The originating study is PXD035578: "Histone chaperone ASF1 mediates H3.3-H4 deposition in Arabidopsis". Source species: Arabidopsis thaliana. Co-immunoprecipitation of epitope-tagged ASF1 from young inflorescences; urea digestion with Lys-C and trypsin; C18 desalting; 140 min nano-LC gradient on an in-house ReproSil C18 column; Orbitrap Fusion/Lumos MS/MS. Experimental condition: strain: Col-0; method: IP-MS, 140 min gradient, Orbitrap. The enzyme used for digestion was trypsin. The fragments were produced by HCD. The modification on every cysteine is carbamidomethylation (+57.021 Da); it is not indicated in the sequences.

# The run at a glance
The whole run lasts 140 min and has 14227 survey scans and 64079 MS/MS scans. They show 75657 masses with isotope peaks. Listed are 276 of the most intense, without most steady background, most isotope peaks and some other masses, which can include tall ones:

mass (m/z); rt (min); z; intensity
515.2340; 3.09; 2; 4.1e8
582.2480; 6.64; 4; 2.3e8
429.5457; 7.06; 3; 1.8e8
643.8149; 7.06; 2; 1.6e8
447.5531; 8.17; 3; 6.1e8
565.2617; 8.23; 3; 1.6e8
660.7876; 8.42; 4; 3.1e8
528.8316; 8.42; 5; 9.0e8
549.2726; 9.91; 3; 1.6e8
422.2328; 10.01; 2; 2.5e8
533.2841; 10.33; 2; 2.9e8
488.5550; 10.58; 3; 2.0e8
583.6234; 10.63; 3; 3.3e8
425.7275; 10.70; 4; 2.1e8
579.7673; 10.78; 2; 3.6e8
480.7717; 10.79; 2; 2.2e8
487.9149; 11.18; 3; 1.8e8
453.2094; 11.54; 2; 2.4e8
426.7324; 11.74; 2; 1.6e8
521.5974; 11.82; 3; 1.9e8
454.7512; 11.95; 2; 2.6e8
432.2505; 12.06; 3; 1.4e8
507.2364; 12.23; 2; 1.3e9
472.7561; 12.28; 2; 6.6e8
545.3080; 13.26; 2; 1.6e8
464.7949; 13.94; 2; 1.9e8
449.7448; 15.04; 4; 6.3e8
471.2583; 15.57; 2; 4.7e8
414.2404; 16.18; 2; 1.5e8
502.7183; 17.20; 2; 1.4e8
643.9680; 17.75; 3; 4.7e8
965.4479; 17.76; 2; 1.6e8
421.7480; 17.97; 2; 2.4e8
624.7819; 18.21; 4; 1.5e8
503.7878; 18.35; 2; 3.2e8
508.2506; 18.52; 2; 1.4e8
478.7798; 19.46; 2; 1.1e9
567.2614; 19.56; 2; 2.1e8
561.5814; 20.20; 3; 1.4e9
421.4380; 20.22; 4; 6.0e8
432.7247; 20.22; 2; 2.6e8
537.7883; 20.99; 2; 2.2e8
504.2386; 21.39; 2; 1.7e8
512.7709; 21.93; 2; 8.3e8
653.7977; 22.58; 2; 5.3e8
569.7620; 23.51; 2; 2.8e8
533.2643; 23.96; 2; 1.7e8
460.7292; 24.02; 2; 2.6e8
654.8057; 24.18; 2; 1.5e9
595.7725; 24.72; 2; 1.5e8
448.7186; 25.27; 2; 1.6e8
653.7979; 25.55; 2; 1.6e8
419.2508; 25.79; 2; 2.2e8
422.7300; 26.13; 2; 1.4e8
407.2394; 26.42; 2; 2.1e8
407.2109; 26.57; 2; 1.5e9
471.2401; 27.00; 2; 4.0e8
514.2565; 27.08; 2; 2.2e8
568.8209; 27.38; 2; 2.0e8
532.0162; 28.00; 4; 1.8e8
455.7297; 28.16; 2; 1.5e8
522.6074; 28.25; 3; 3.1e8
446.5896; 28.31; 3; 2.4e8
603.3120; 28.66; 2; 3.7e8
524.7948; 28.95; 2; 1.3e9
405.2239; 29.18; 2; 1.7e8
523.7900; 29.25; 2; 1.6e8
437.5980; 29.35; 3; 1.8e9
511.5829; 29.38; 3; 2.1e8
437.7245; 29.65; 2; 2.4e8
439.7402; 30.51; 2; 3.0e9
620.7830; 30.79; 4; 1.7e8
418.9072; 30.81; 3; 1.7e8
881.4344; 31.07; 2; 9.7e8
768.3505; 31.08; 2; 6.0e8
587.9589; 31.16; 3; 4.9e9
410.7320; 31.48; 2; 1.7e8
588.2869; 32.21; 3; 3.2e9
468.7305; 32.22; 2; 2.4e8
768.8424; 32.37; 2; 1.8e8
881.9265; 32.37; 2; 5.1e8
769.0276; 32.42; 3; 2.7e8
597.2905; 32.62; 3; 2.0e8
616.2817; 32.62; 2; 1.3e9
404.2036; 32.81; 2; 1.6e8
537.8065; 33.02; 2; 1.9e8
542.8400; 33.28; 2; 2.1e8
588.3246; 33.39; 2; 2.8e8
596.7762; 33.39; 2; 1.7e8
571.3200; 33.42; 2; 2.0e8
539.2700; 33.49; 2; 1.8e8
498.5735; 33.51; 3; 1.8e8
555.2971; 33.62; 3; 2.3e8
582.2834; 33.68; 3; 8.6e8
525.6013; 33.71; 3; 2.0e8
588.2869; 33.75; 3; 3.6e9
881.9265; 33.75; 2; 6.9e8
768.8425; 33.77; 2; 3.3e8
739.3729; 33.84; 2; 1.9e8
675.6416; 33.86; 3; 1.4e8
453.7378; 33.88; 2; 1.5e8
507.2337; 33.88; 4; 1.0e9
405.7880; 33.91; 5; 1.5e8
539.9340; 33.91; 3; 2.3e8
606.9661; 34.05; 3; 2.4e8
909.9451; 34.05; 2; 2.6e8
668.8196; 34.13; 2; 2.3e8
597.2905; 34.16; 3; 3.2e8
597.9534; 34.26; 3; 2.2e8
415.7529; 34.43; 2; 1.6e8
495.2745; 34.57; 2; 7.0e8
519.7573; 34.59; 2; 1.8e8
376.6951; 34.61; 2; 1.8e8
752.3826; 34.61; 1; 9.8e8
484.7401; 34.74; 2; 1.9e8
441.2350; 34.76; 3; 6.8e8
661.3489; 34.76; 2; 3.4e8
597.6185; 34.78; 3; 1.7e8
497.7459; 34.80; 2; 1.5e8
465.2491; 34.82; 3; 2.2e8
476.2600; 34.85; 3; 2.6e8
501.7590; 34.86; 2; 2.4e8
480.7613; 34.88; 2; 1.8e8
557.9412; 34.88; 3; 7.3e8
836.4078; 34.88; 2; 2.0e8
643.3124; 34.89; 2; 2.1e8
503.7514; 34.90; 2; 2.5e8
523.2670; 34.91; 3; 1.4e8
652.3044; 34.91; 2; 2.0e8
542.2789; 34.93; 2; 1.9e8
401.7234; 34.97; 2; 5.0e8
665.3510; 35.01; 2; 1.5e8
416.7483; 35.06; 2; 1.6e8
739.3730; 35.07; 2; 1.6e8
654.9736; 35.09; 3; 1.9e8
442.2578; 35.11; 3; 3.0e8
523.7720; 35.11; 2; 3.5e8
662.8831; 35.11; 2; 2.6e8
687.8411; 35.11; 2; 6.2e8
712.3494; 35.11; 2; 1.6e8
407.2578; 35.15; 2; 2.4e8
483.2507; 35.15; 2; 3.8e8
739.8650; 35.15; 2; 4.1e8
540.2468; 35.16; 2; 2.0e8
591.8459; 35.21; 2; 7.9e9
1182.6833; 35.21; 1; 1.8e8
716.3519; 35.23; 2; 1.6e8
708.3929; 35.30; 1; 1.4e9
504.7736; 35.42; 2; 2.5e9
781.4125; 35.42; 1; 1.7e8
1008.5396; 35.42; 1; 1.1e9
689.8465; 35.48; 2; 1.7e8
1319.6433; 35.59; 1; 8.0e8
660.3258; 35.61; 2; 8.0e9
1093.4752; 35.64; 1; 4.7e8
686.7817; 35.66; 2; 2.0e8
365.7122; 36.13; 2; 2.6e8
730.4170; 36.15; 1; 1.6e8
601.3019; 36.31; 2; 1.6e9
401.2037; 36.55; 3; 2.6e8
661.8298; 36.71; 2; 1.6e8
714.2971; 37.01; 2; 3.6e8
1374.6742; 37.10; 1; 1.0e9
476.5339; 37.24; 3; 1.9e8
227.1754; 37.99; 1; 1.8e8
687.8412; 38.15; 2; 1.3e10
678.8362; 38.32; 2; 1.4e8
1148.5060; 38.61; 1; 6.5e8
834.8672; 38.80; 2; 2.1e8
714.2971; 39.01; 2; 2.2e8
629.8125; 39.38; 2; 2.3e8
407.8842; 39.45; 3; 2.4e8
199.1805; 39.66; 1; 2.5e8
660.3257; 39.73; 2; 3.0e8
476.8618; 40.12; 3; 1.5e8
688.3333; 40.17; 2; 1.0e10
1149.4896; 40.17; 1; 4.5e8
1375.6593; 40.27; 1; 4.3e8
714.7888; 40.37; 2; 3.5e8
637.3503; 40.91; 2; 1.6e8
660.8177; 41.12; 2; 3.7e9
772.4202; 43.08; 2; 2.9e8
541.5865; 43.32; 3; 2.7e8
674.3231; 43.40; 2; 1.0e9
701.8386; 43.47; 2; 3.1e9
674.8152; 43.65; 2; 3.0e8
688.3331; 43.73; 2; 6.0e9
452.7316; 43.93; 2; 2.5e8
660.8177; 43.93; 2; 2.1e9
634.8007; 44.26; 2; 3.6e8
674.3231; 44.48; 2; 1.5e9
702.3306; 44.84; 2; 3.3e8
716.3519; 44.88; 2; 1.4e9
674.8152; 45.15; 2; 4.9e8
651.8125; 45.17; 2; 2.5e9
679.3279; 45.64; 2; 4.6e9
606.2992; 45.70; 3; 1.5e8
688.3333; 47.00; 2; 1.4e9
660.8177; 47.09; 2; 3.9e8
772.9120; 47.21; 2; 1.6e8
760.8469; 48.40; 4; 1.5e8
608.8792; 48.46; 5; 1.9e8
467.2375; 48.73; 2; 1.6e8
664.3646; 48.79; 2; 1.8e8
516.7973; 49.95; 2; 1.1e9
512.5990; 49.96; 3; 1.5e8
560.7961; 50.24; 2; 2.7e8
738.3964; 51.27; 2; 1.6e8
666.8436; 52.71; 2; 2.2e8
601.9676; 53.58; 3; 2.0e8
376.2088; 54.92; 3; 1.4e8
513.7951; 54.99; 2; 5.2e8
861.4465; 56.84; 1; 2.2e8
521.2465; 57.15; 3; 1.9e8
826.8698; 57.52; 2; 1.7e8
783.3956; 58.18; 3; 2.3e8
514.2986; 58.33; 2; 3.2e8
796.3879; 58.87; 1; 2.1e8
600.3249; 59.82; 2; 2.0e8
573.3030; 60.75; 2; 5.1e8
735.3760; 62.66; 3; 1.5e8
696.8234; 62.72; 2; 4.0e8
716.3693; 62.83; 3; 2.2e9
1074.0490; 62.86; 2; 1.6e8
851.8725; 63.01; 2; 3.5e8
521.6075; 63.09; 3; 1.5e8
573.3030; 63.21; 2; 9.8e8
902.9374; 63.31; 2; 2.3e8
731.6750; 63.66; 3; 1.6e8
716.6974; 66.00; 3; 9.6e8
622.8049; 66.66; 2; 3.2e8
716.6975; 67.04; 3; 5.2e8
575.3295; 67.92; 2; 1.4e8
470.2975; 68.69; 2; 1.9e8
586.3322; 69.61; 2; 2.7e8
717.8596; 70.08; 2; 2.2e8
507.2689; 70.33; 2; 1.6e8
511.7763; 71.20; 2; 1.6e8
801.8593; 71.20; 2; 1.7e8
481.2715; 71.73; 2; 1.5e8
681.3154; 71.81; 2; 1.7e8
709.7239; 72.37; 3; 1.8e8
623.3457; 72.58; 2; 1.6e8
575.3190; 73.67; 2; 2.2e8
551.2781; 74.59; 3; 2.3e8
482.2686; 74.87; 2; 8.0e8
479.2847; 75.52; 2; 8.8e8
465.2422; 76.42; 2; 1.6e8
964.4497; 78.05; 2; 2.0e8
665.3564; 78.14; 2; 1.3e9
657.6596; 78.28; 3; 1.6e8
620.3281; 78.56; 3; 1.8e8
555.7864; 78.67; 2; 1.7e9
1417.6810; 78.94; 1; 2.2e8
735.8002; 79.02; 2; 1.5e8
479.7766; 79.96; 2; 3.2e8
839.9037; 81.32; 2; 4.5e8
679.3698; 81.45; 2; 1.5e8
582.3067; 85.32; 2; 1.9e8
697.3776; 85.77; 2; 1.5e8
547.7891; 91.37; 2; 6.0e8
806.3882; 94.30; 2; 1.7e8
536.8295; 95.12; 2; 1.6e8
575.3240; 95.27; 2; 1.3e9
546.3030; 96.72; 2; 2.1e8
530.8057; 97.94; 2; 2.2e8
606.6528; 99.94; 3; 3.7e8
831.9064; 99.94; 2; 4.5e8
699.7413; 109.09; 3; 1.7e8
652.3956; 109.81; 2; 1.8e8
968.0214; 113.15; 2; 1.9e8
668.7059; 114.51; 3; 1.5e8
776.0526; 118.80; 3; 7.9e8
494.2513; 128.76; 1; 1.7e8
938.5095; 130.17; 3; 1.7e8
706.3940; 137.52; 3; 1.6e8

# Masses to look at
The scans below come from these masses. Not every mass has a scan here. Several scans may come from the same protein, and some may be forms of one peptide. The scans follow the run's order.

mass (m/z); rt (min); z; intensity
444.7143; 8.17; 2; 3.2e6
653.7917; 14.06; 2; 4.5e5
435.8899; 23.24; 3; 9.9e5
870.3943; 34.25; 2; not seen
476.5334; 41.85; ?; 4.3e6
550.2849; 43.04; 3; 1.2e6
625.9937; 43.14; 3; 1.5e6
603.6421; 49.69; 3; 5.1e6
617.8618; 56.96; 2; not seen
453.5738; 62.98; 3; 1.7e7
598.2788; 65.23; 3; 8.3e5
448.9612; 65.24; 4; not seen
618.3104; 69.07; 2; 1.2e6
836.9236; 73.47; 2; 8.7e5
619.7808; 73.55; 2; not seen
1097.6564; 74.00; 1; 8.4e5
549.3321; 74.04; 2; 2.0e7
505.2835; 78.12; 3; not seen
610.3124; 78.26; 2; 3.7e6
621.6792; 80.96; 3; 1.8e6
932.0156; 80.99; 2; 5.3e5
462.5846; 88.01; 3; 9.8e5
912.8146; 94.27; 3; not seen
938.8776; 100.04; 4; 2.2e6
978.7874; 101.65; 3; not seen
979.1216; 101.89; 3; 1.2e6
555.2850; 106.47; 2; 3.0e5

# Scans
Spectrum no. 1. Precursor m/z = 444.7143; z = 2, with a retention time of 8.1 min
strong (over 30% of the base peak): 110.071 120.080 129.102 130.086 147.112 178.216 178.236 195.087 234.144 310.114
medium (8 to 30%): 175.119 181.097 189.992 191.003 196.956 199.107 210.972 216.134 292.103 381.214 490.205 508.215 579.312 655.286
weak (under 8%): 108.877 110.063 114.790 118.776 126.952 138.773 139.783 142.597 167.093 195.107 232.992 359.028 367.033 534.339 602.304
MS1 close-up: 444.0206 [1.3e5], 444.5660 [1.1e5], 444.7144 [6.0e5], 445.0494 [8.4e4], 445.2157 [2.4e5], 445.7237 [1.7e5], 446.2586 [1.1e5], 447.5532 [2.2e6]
Annotation: 147.112 = y1 | 234.144 = y2 | 381.214 = y3 | 579.312 = y5 | 195.087 = b2 | 310.114 = b3 | 508.215 = b5 | 655.286 = b6 | 129.102 = y1-18 | 130.086 = y1-17 | 216.134 = y2-18 | 292.103 = b3-18 | 490.205 = b5-18 | 167.093 = a2 | 181.097 = internal PT-18 | 199.107 = internal PT | 110.071 = immonium H | 120.080 = immonium F
Best match: HGDPTFSK
Posterior probability: 99%
Source protein: Helicase ATP-binding domain-containing protein (C24_LOCUS23628, A0A5S9YAS0)

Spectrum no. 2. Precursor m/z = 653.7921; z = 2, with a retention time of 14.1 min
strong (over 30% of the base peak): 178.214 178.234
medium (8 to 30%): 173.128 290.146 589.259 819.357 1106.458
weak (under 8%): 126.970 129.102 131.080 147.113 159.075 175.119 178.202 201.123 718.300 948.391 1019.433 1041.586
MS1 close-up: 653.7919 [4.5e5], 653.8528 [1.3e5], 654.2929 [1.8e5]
Annotation: 175.119 = y1 | 290.146 = y2 | 589.259 = y5 | 718.300 = y6 | 819.357 = y7 | 948.391 = y8 | 1019.433 = y9 | 1106.458 = y10 | 201.123 = b2 | 173.128 = a2
Best match: TVSAETEPSDDR
Posterior probability: 99%
Source protein: Transcription initiation factor TFIID subunit 12 (TAF12, Q9SR71)

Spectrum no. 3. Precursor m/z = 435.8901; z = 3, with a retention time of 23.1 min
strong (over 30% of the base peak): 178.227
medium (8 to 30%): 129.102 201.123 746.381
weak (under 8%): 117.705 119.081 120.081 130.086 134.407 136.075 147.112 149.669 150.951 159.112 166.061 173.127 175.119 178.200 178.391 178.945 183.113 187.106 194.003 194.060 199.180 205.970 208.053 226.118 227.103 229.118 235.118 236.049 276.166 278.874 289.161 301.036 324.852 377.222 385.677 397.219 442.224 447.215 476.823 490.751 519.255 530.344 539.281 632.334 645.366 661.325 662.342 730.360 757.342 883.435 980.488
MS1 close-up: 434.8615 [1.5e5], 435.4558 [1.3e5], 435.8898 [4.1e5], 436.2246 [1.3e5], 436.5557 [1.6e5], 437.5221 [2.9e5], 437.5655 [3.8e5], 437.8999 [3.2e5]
Annotation: 175.119 = y1 | 289.161 = y2 | 519.255 = y4 | 632.334 = y5 | 746.381 = y6 | 883.435 = y7 | 442.224 = y7^2 | 980.488 = y8 | 490.751 = y8^2 | 539.281 = y9^2 | 229.118 = b2 | 201.123 = a2
Best match: VEPPHNLTENR
Posterior probability: 99%
Source protein: Eukaryotic translation initiation factor 4G (EIF4G, Q76E23)

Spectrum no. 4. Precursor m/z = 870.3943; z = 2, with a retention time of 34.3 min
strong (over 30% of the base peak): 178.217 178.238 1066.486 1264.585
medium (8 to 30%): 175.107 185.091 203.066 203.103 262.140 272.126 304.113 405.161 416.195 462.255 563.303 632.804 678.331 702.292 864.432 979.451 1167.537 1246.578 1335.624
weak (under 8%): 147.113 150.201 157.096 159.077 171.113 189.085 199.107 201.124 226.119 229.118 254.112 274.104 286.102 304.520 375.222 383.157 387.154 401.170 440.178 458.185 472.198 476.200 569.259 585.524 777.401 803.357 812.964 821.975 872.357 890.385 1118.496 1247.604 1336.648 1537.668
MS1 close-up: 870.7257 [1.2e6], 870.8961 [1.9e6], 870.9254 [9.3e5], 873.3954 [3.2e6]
Annotation: 147.113 = y1 | 262.140 = y2 | 375.222 = y3 | 462.255 = y4 | 563.303 = y5 | 678.331 = y6 | 777.401 = y7 | 864.432 = y8 | 979.451 = y9 | 1066.486 = y10 | 1167.537 = y11 | 1264.585 = y12 | 632.804 = y12^2 | 1335.624 = y13 | 1537.668 = y15 | 203.103 = b2 | 405.161 = b4 | 476.200 = b5 | 1246.578 = y12-18 | 185.091 = b2-18 | 272.126 = b3-18 | 387.154 = b4-18 | 458.185 = b5-18 | 175.107 = a2 | 171.113 = internal PT-28 | 189.085 = internal TS | 199.107 = internal PT | 201.124 = internal SI | 203.066 = internal SD | 229.118 = internal ID | 274.104 = internal SDA | 286.102 = internal TSD-18 | 304.113 = internal TSD
Best match: TTSDAPTSDSVDTSIDK
Posterior probability: 99%
Source protein: Eukaryotic translation initiation factor 4G (EIF4G, Q76E23)

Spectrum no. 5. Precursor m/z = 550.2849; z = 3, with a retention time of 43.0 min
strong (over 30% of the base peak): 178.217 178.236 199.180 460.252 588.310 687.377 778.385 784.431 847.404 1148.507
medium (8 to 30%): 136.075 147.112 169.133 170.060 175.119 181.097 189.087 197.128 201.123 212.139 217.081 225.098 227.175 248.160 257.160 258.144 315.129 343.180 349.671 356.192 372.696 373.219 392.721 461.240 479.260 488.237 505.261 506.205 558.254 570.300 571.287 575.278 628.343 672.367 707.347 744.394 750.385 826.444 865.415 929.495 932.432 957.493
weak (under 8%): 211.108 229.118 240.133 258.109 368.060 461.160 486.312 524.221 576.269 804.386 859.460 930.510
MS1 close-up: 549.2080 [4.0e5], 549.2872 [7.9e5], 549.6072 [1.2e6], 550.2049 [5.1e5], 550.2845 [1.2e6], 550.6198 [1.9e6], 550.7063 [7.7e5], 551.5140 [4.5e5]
Annotation: 175.119 = y1 | 373.219 = y3 | 460.252 = y4 | 588.310 = y5 | 687.377 = y6 | 784.431 = y7 | 392.721 = y7^2 | 229.118 = b2 | 479.260 = b4 | 240.133 = b4^2 | 707.347 = b8 | 778.385 = b9 | 865.415 = b10 | 356.192 = y3-17 | 570.300 = y5-18 | 571.287 = y5-17 | 211.108 = b2-18 | 847.404 = b10-18 | 201.123 = a2 | 750.385 = a9
Best match: DLIHGGGGASPVQSPTR
Posterior probability: 99%
Source protein: O-fucosyltransferase 15 (OFUT15, F4HYR4)

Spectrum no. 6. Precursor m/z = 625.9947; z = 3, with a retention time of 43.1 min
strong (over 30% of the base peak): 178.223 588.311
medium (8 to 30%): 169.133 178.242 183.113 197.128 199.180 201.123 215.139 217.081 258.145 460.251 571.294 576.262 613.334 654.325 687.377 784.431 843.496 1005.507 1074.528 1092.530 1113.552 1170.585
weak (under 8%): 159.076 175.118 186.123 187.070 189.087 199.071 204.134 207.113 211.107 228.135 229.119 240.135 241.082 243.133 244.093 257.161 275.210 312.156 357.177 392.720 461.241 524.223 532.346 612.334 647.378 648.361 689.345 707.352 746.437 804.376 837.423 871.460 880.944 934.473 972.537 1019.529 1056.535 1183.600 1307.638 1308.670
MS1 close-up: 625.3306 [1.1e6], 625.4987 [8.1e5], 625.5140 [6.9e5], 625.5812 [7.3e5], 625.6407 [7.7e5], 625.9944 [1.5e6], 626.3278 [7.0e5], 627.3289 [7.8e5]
Compared with scan 5, this peptide measures about 227.13 Da heavier. The peaks in common include scan 5's y1, y4, y5, y6, y7 and y7^2. Shifted by that mass: that scan's b8 to 934.473 (b10 here), b9 to 1005.507 (b11 here), b10 to 1092.530 (b12 here).
Annotation: 175.118 = y1 | 460.251 = y4 | 588.311 = y5 | 687.377 = y6 | 784.431 = y7 | 392.720 = y7^2 | 871.460 = y8 | 1056.535 = y11 | 1113.552 = y12 | 1170.585 = y13 | 1307.638 = y14 | 654.325 = y14^2 | 228.135 = b2 | 934.473 = b10 | 1005.507 = b11 | 1092.530 = b12 | 211.107 = b2-17 | 1074.528 = b12-18 | 357.177 = internal QDL
Best match: VQDLIHGGGGASPVQSPTR
Posterior probability: 99%
Source protein: O-fucosyltransferase 15 (OFUT15, F4HYR4)

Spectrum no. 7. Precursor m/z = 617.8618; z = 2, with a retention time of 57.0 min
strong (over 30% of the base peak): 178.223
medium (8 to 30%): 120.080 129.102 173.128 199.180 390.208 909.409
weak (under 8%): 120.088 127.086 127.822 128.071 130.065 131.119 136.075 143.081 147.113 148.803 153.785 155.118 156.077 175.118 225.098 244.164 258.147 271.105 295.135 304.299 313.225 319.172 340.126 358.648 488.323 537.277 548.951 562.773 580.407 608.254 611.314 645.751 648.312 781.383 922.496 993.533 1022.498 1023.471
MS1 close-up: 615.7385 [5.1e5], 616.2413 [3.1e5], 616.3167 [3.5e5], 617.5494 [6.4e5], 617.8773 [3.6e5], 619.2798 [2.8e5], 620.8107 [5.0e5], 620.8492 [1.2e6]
Annotation: 156.077 = y1 | 271.105 = y2 | 611.314 = y6 | 922.496 = y9 | 993.533 = y10 | 313.225 = b3
Best match: KLAPTIGIAVDH
Posterior probability: 80%
Source protein: Large ribosomal subunit protein eL13z (RPL13B, P41127), if the peptide is right

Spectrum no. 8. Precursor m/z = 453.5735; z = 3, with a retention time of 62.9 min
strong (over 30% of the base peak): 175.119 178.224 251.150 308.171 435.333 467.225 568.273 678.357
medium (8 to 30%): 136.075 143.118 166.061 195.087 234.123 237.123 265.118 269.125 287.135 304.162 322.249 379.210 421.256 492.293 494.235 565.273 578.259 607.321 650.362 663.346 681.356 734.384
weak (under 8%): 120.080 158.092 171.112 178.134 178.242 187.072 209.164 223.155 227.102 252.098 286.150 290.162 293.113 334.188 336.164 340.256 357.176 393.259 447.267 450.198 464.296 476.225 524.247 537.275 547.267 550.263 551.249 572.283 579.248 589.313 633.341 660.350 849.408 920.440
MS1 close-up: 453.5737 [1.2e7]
Annotation: 175.119 = y1 | 304.162 = y2 | 467.225 = y3 | 568.273 = y4 | 681.356 = y5 | 251.150 = b2 | 308.171 = b3 | 421.256 = b4 | 492.293 = b5 | 607.321 = b6 | 678.357 = b7 | 158.092 = y1-17 | 286.150 = y2-18 | 287.135 = y2-17 | 450.198 = y3-17 | 550.263 = y4-18 | 551.249 = y4-17 | 663.346 = y5-18 | 734.384 = y6-18 | 849.408 = y7-18 | 920.440 = y8-18 | 290.162 = b3-18 | 589.313 = b6-18 | 660.350 = b7-18 | 223.155 = a2 | 393.259 = a4 | 464.296 = a5 | 650.362 = a7 | 143.118 = internal GL-28 | 171.112 = internal GL | 187.072 = internal AD | 195.087 = internal HG | 237.123 = internal TY-28 | 265.118 = internal TY | 293.113 = internal YE | 357.176 = internal GLAD | 379.210 = internal HGLA | 136.075 = immonium Y
Best match: IHGLADALTYER
Posterior probability: 99%
Source protein: Helicase ATP-binding domain-containing protein (C24_LOCUS23628, A0A5S9YAS0)

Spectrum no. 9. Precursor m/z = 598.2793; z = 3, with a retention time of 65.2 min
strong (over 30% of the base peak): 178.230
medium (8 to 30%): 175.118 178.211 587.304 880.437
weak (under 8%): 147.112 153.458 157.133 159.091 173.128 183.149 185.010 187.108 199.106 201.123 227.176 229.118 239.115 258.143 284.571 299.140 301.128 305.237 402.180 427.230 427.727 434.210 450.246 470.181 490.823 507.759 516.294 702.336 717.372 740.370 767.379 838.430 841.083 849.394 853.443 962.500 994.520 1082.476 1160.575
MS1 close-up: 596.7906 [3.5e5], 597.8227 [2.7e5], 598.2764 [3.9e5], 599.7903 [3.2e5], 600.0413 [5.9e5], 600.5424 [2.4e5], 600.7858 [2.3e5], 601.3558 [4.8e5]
Annotation: 175.118 = y1 | 450.246 = y3 | 587.304 = y4 | 702.336 = y5 | 849.394 = y6 | 962.500 = y7 | 1160.575 = y9 | 470.181 = b4
Best match: ACTHYPTLFDHFQR
Posterior probability: 99%
Source protein: Helicase ATP-binding domain-containing protein (C24_LOCUS23628, A0A5S9YAS0)

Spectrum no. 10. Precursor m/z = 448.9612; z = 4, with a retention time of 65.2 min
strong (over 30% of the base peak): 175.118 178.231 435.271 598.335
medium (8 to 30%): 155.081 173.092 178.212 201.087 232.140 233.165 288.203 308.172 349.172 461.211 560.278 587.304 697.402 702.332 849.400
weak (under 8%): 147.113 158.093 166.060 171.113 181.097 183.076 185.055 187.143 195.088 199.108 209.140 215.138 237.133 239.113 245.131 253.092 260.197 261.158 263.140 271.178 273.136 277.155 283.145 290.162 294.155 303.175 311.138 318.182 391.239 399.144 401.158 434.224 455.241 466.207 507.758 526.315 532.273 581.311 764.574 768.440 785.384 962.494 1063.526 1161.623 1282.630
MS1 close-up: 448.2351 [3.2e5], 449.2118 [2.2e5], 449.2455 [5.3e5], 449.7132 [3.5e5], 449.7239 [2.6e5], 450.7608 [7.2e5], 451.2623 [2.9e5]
Same neutral mass as scan 9, at another charge and at about the same time. Shared peaks include that scan's y1, y4, y5, y6 and y7.
Annotation: 175.118 = y1 | 303.175 = y2 | 587.304 = y4 | 294.155 = y4^2 | 702.332 = y5 | 849.400 = y6 | 962.494 = y7 | 1063.526 = y8 | 532.273 = y8^2 | 158.093 = y1-17
Best match: ACTHYPTLFDHFQR
Posterior probability: 99%
Source protein: Helicase ATP-binding domain-containing protein (C24_LOCUS23628, A0A5S9YAS0)

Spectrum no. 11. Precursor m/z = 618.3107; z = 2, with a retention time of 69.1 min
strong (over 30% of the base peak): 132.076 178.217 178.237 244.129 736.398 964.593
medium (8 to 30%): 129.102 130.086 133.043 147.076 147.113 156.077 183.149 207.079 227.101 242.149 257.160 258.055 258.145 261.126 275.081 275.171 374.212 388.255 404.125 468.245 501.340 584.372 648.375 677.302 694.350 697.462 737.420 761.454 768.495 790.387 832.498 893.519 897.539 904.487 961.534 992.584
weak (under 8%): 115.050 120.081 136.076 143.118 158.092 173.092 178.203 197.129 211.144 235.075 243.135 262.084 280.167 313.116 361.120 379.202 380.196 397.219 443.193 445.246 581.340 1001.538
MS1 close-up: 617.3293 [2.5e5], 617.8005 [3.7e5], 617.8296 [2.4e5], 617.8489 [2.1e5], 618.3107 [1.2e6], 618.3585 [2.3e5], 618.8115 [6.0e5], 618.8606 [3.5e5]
Annotation: 147.113 = y1 | 275.171 = y2 | 388.255 = y3 | 501.340 = y4 | 648.375 = y5 | 761.454 = y6 | 832.498 = y7 | 961.534 = y8 | 275.081 = b2 | 404.125 = b3 | 129.102 = y1-18 | 130.086 = y1-17 | 257.160 = y2-18 | 258.145 = y2-17 | 697.462 = y6-64 | 768.495 = y7-64 | 897.539 = y8-64 | 258.055 = b2-17 | 133.043 = immonium C(cam)
Best match: NCEALM[+15.9949]LLQK
Posterior probability: 99%
Source protein: Helicase ATP-binding domain-containing protein (C24_LOCUS23628, A0A5S9YAS0)

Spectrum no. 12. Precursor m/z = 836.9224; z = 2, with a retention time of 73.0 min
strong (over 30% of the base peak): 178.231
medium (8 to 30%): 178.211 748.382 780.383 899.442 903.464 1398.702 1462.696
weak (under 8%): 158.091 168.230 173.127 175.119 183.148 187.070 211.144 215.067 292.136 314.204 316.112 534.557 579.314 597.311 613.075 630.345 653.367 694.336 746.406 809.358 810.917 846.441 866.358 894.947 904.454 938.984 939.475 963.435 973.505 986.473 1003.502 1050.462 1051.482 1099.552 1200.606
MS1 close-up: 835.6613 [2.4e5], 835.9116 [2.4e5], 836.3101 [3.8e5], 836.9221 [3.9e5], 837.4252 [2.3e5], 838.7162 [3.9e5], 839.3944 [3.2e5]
Annotation: 175.119 = y1 | 694.336 = y5 | 809.358 = y6 | 963.435 = y8 | 1050.462 = y9 | 1462.696 = y13 | 780.383 = y14^2 | 211.144 = b2 | 158.091 = y1-17 | 899.442 = y8-64 | 986.473 = y9-64 | 1099.552 = y10-64 | 1200.606 = y11-64 | 1398.702 = y13-64 | 748.382 = y14-64^2 | 183.148 = a2
Best match: LPPTTLSPGDM[+15.9949]VCIR
Posterior probability: 99%
Source protein: Helicase ATP-binding domain-containing protein (C24_LOCUS23628, A0A5S9YAS0)

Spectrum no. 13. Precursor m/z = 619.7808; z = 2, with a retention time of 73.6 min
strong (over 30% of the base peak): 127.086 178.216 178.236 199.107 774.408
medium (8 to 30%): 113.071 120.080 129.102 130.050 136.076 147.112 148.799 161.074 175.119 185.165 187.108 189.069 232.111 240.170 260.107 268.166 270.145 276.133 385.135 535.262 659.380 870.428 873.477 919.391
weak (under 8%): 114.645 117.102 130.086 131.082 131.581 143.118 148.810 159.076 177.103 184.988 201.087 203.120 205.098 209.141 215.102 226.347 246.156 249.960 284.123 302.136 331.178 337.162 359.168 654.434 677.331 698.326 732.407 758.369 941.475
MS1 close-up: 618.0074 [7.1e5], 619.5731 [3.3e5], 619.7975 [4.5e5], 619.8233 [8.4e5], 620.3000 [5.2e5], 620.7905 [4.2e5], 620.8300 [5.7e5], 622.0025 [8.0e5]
Annotation: no ion series assigned
Best match: no peptide assigned

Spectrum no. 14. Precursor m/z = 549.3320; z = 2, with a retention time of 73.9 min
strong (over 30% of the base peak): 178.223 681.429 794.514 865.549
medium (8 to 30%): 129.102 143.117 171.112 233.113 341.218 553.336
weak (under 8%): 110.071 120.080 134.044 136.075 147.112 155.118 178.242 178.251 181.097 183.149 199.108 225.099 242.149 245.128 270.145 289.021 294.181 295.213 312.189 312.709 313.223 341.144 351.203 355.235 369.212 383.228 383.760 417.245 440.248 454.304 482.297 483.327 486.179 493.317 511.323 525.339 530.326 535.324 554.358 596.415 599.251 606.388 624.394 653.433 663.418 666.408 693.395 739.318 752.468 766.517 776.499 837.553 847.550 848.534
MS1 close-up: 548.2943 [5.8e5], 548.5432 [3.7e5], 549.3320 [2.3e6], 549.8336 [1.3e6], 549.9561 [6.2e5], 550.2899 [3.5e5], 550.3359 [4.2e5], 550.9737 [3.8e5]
Annotation: 134.044 = y1 | 233.113 = y2 | 313.223 = b3 | 511.323 = b5 | 312.709 = b6^2 | 681.429 = b7 | 341.218 = b7^2 | 794.514 = b8 | 865.549 = b9 | 295.213 = b3-18 | 493.317 = b5-18 | 663.418 = b7-18 | 776.499 = b8-18 | 483.327 = a5 | 653.433 = a7 | 766.517 = a8 | 837.553 = a9 | 242.149 = internal GIA | 270.145 = internal APT | 294.181 = internal PTI-18 | 312.189 = internal PTI | 355.235 = internal IGIA | 369.212 = internal PTIG | 383.228 = internal LAPT | 482.297 = internal PTIGI | 553.336 = internal PTIGIA
Best match: KLAPTIGIAVD
Posterior probability: 99%
Source protein: Large ribosomal subunit protein eL13z (RPL13B, P41127)

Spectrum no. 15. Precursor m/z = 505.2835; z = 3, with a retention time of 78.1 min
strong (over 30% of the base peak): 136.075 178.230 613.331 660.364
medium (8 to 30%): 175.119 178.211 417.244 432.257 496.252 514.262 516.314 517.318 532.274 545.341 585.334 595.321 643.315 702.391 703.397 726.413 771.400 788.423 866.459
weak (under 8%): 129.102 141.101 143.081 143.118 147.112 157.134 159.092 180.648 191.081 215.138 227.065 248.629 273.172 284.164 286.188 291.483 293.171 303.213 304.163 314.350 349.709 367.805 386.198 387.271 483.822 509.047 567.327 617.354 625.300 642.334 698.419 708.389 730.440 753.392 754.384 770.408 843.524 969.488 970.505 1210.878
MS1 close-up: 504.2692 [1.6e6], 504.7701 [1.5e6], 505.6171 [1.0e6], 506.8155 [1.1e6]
Annotation: 147.112 = y1 | 303.213 = y2 | 432.257 = y3 | 545.341 = y4 | 273.172 = y4^2 | 660.364 = y5 | 788.423 = y6 | 514.262 = b4 | 613.331 = b5 | 726.413 = b6 | 969.488 = b8 | 129.102 = y1-18 | 286.188 = y2-17 | 770.408 = y6-18 | 771.400 = y6-17 | 386.198 = y6-17^2 | 496.252 = b4-18 | 248.629 = b4-18^2 | 595.321 = b5-18 | 215.138 = a2 | 585.334 = a5 | 698.419 = a6
Best match: ELRDVLQDLERK
Posterior probability: 99%
Source protein: Helicase ATP-binding domain-containing protein (C24_LOCUS23628, A0A5S9YAS0)

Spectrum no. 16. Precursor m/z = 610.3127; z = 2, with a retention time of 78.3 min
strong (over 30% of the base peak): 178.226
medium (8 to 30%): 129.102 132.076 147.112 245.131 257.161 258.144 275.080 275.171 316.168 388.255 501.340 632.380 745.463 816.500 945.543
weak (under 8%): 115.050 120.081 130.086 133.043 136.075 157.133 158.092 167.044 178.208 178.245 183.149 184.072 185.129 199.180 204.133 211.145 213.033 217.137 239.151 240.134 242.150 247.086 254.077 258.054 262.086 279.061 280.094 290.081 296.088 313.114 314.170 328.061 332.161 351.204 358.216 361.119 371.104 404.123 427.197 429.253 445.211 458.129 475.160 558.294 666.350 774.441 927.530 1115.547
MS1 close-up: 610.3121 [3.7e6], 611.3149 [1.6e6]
Compared with scan 11, the neutral mass is about 16.00 Da lighter. The peaks in common include scan 11's b2, b3, y1, y2, y3 and y4. Moved by the same mass: scan 11's y5 to 632.380, y6 to 745.463, y7 to 816.500, y8 to 945.543.
Annotation: 147.112 = y1 | 275.171 = y2 | 388.255 = y3 | 501.340 = y4 | 632.380 = y5 | 745.463 = y6 | 816.500 = y7 | 945.543 = y8 | 275.080 = b2 | 404.123 = b3 | 475.160 = b4 | 129.102 = y1-18 | 130.086 = y1-17 | 257.161 = y2-18 | 258.144 = y2-17 | 927.530 = y8-18 | 258.054 = b2-17 | 458.129 = b4-17 | 247.086 = a2 | 314.170 = internal EAL | 316.168 = internal ALM | 358.216 = internal LML | 361.119 = internal CEA | 429.253 = internal ALML | 445.211 = internal EALM | 133.043 = immonium C(cam)
Best match: NCEALMLLQK
Posterior probability: 99%
Source protein: Helicase ATP-binding domain-containing protein (C24_LOCUS23628, A0A5S9YAS0)

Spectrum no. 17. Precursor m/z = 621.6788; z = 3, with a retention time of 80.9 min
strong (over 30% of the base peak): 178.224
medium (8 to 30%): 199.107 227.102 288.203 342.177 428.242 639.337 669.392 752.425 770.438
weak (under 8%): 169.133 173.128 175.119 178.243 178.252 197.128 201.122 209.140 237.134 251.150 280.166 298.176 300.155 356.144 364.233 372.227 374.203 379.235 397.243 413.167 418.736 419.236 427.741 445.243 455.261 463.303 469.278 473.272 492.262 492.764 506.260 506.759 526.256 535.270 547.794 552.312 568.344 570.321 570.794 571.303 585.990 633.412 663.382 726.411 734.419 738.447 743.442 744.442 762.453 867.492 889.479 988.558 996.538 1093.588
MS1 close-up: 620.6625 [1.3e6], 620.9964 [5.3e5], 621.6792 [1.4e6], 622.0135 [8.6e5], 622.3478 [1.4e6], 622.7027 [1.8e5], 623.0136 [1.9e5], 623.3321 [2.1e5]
Annotation: 342.177 = y3 | 455.261 = y4 | 568.344 = y5 | 738.447 = y7 | 1093.588 = y10 | 469.278 = b5 | 570.321 = b6 | 669.392 = b7 | 770.438 = b8 | 867.492 = b9 | 996.538 = b10 | 552.312 = b6-18 | 752.425 = b8-18 | 639.337 = b13-18^2 | 280.166 = internal PVT-18 | 298.176 = internal PVT | 300.155 = internal EGI | 356.144 = internal PEE | 364.233 = internal LIH | 397.243 = internal PVTV | 413.167 = internal PEEG | 463.303 = internal LIHV
Best match: SGKPVTVTPEEGILIHVS
Posterior probability: 99%
Source protein: Histone deacetylase HDT1 (HDT1, Q9FVE6)

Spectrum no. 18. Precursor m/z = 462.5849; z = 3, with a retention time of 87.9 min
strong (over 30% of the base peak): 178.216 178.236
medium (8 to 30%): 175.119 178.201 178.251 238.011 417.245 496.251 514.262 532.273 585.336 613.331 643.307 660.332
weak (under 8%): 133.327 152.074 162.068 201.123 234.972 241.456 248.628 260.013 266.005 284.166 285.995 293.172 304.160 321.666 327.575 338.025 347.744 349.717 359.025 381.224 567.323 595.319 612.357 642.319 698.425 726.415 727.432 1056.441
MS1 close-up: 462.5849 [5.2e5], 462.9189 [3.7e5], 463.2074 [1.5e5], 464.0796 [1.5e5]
Against scan 15, the neutral mass is about 128.10 Da lighter. Shared peaks include scan 15's b4, b5 and b6. Shifted by that mass: scan 15's y2 to 175.119 (y1 here), y3 to 304.160 (y2 here), y4 to 417.245 (y3 here), y5 to 532.273 (y4 here), y6 to 660.332 (y5 here).
Annotation: 175.119 = y1 | 304.160 = y2 | 417.245 = y3 | 532.273 = y4 | 660.332 = y5 | 514.262 = b4 | 613.331 = b5 | 726.415 = b6 | 642.319 = y5-18 | 643.307 = y5-17 | 321.666 = y5-18^2 | 381.224 = b3-18 | 496.251 = b4-18 | 248.628 = b4-18^2 | 595.319 = b5-18 | 585.336 = a5 | 698.425 = a6
Best match: ELRDVLQDLER
Posterior probability: 99%
Source protein: Helicase ATP-binding domain-containing protein (C24_LOCUS23628, A0A5S9YAS0)

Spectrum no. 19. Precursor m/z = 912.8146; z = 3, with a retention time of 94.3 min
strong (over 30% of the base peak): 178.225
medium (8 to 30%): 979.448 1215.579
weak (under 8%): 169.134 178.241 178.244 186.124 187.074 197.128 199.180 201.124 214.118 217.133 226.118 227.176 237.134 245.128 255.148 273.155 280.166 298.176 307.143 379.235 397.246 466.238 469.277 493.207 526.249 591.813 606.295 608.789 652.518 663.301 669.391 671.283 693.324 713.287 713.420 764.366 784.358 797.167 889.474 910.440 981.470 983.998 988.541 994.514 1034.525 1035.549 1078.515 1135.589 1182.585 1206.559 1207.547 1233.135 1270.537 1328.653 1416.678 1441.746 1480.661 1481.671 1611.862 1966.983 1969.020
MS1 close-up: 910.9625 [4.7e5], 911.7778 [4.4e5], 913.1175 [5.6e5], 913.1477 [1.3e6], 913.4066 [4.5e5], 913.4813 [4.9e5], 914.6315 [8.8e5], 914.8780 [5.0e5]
Compared with scan 17, this peptide measures about 873.41 Da heavier. Shared peaks include scan 17's b5 and b7. Moved by the same mass: scan 17's y3 to 1215.579 (y11 here), y4 to 1328.653 (y12 here), y5 to 1441.746 (y13 here), y7 to 1611.862 (y15 here), y10 to 1966.983 (y18 here).
Annotation: 307.143 = y2 | 493.207 = y4 | 606.295 = y5 | 693.324 = y6 | 764.366 = y7 | 979.448 = y9 | 1078.515 = y10 | 1215.579 = y11 | 1328.653 = y12 | 1441.746 = y13 | 1611.862 = y15 | 1966.983 = y18 | 983.998 = y18^2 | 1034.525 = y19^2 | 273.155 = b3 | 469.277 = b5 | 669.391 = b7 | 1182.585 = b12 | 591.813 = b12^2 | 255.148 = b3-18 | 280.166 = internal PVT-18 | 298.176 = internal PVT | 397.246 = internal PVTV | 526.249 = internal PEEGI
Best match: SGKPVTVTPEEGILIHVSQASLGECK
Posterior probability: 99%
Source protein: Histone deacetylase HDT1 (HDT1, Q9FVE6)

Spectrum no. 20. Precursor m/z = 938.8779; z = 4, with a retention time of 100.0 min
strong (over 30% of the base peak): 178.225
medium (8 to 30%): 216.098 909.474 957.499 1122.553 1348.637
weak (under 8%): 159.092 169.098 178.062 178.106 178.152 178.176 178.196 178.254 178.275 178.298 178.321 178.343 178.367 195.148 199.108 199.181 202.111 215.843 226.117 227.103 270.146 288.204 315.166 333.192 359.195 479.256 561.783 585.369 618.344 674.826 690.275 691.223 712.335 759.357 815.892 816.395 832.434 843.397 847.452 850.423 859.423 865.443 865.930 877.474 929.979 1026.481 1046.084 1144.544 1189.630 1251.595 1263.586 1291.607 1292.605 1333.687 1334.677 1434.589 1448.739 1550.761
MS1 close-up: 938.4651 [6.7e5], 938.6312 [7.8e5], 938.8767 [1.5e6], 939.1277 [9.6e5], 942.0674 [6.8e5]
Annotation: no ion series assigned
Best match: no reliable match

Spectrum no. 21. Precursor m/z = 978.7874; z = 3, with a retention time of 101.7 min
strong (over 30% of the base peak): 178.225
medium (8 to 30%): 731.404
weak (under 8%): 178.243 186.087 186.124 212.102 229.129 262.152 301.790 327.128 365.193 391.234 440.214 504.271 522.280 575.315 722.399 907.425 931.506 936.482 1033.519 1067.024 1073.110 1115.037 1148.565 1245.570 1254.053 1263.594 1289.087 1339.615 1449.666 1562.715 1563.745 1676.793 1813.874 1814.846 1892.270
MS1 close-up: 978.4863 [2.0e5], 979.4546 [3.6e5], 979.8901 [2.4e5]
Annotation: 262.152 = y2 | 504.271 = y4 | 575.315 = y5 | 731.404 = y7 | 931.506 = y9 | 1148.565 = y11 | 1263.594 = y12 | 1449.666 = y14 | 1676.793 = y16 | 1813.874 = y17 | 907.425 = y17^2 | 1289.087 = y24^2 | 1339.615 = y25^2 | 186.087 = b3 | 1245.570 = y12-18 | 365.193 = internal HNL
Best match: GAGATACTQGFVHNLGEDGCSIGVALESR
Posterior probability: 90%
Source protein: Helicase ATP-binding domain-containing protein (C24_LOCUS23628, A0A5S9YAS0)

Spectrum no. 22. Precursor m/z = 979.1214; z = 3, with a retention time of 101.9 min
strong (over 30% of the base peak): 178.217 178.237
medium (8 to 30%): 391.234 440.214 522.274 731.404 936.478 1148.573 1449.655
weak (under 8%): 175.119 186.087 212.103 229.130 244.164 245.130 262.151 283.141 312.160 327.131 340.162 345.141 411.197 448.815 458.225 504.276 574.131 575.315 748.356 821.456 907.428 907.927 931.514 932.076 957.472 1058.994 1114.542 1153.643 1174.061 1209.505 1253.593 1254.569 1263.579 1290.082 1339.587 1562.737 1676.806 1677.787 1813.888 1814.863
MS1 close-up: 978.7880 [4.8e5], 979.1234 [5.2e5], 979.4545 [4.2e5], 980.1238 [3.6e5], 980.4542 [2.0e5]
Annotation: 175.119 = y1 | 262.151 = y2 | 504.276 = y4 | 575.315 = y5 | 731.404 = y7 | 931.514 = y9 | 1148.573 = y11 | 1263.579 = y12 | 1449.655 = y14 | 1562.737 = y15 | 1676.806 = y16 | 907.428 = y17^2 | 1058.994 = y20^2 | 1253.593 = y23^2 | 186.087 = b3 | 340.162 = b5-18 | 411.197 = b6-18 | 907.927 = y17^2 isotope
Best match: GAGATACTQGFVHNLGEDGCSIGVALESR isolated at M+1
Posterior probability: 99%
Source protein: Helicase ATP-binding domain-containing protein (C24_LOCUS23628, A0A5S9YAS0)

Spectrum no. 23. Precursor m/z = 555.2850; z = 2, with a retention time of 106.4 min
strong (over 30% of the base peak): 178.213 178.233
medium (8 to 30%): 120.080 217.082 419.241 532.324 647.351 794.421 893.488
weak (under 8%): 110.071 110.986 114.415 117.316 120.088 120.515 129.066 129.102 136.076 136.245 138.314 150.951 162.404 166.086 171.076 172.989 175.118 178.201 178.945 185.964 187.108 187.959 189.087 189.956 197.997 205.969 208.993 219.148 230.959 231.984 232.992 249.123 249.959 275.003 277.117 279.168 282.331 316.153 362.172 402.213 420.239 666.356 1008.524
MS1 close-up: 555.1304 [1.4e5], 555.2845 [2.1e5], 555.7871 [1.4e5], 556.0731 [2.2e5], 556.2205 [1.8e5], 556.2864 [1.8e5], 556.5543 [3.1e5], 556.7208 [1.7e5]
Annotation: 175.118 = y1 | 419.241 = y3 | 532.324 = y4 | 647.351 = y5 | 794.421 = y6 | 893.488 = y7 | 1008.524 = y8 | 217.082 = b2 | 316.153 = b3 | 402.213 = y3-17 | 189.087 = a2 | 362.172 = internal DVF | 120.080 = immonium F
Best match: TDVFDLPFR
Posterior probability: 99%
Source protein: Afadin/alpha-actinin-binding protein (At2g18876, Q8GW47)

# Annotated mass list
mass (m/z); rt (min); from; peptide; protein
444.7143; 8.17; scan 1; HGDPTFSK; Helicase ATP-binding domain-containing protein (A0A5S9YAS0)
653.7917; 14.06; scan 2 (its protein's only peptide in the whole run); TVSAETEPSDDR; TAF12 (rests on one peptide)
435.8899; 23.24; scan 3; VEPPHNLTENR; EIF4G
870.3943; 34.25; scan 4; TTSDAPTSDSVDTSIDK; EIF4G
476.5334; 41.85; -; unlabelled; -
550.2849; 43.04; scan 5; DLIHGGGGASPVQSPTR; OFUT15
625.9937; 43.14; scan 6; VQDLIHGGGGASPVQSPTR; OFUT15
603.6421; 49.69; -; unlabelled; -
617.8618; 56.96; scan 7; KLAPTIGIAVDH (uncertain); RPL13B, if the peptide is right
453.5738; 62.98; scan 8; IHGLADALTYER; Helicase ATP-binding domain-containing protein (A0A5S9YAS0)
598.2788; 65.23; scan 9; ACTHYPTLFDHFQR; Helicase ATP-binding domain-containing protein (A0A5S9YAS0)
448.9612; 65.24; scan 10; ACTHYPTLFDHFQR; Helicase ATP-binding domain-containing protein (A0A5S9YAS0)
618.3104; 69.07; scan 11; NCEALM[+15.9949]LLQK; Helicase ATP-binding domain-containing protein (A0A5S9YAS0)
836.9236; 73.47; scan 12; LPPTTLSPGDM[+15.9949]VCIR; Helicase ATP-binding domain-containing protein (A0A5S9YAS0)
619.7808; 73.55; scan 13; unlabelled; -
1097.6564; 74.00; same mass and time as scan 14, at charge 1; KLAPTIGIAVD; RPL13B
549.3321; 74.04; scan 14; KLAPTIGIAVD; RPL13B
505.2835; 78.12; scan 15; ELRDVLQDLERK; Helicase ATP-binding domain-containing protein (A0A5S9YAS0)
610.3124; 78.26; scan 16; NCEALMLLQK; Helicase ATP-binding domain-containing protein (A0A5S9YAS0)
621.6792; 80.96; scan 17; SGKPVTVTPEEGILIHVS; HDT1
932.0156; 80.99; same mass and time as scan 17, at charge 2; SGKPVTVTPEEGILIHVS; HDT1
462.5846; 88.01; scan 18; ELRDVLQDLER; Helicase ATP-binding domain-containing protein (A0A5S9YAS0)
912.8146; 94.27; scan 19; SGKPVTVTPEEGILIHVSQASLGECK; HDT1
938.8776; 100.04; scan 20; unlabelled; -
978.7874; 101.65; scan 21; GAGATACTQGFVHNLGEDGCSIGVALESR; Helicase ATP-binding domain-containing protein (A0A5S9YAS0)
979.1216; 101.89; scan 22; GAGATACTQGFVHNLGEDGCSIGVALESR isolated at M+1; Helicase ATP-binding domain-containing protein (A0A5S9YAS0)
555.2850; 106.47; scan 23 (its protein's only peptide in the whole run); TDVFDLPFR; Afadin/alpha-actinin-binding protein (Q8GW47) (rests on one peptide)

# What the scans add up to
- Scans 1, 8, 9, 10, 11, 12, 15, 16, 18, 21 and 22: 8 peptides of Helicase ATP-binding domain-containing protein (C24_LOCUS23628, A0A5S9YAS0). These scans cover residues 184-209, 351-365, 371-407 and 418-439 of its 961 residues.
- Scans 3 and 4: 2 peptides of Eukaryotic translation initiation factor 4G (EIF4G, Q76E23). These scans cover residues 630-640 and 680-696 of its 1727 residues.
- Scans 5 and 6: 2 peptides of O-fucosyltransferase 15 (OFUT15, F4HYR4). These scans cover residues 19-37 of its 652 residues.
- Scans 17 and 19: 2 peptides of Histone deacetylase HDT1 (HDT1, Q9FVE6). These scans cover residues 10-35 of its 245 residues.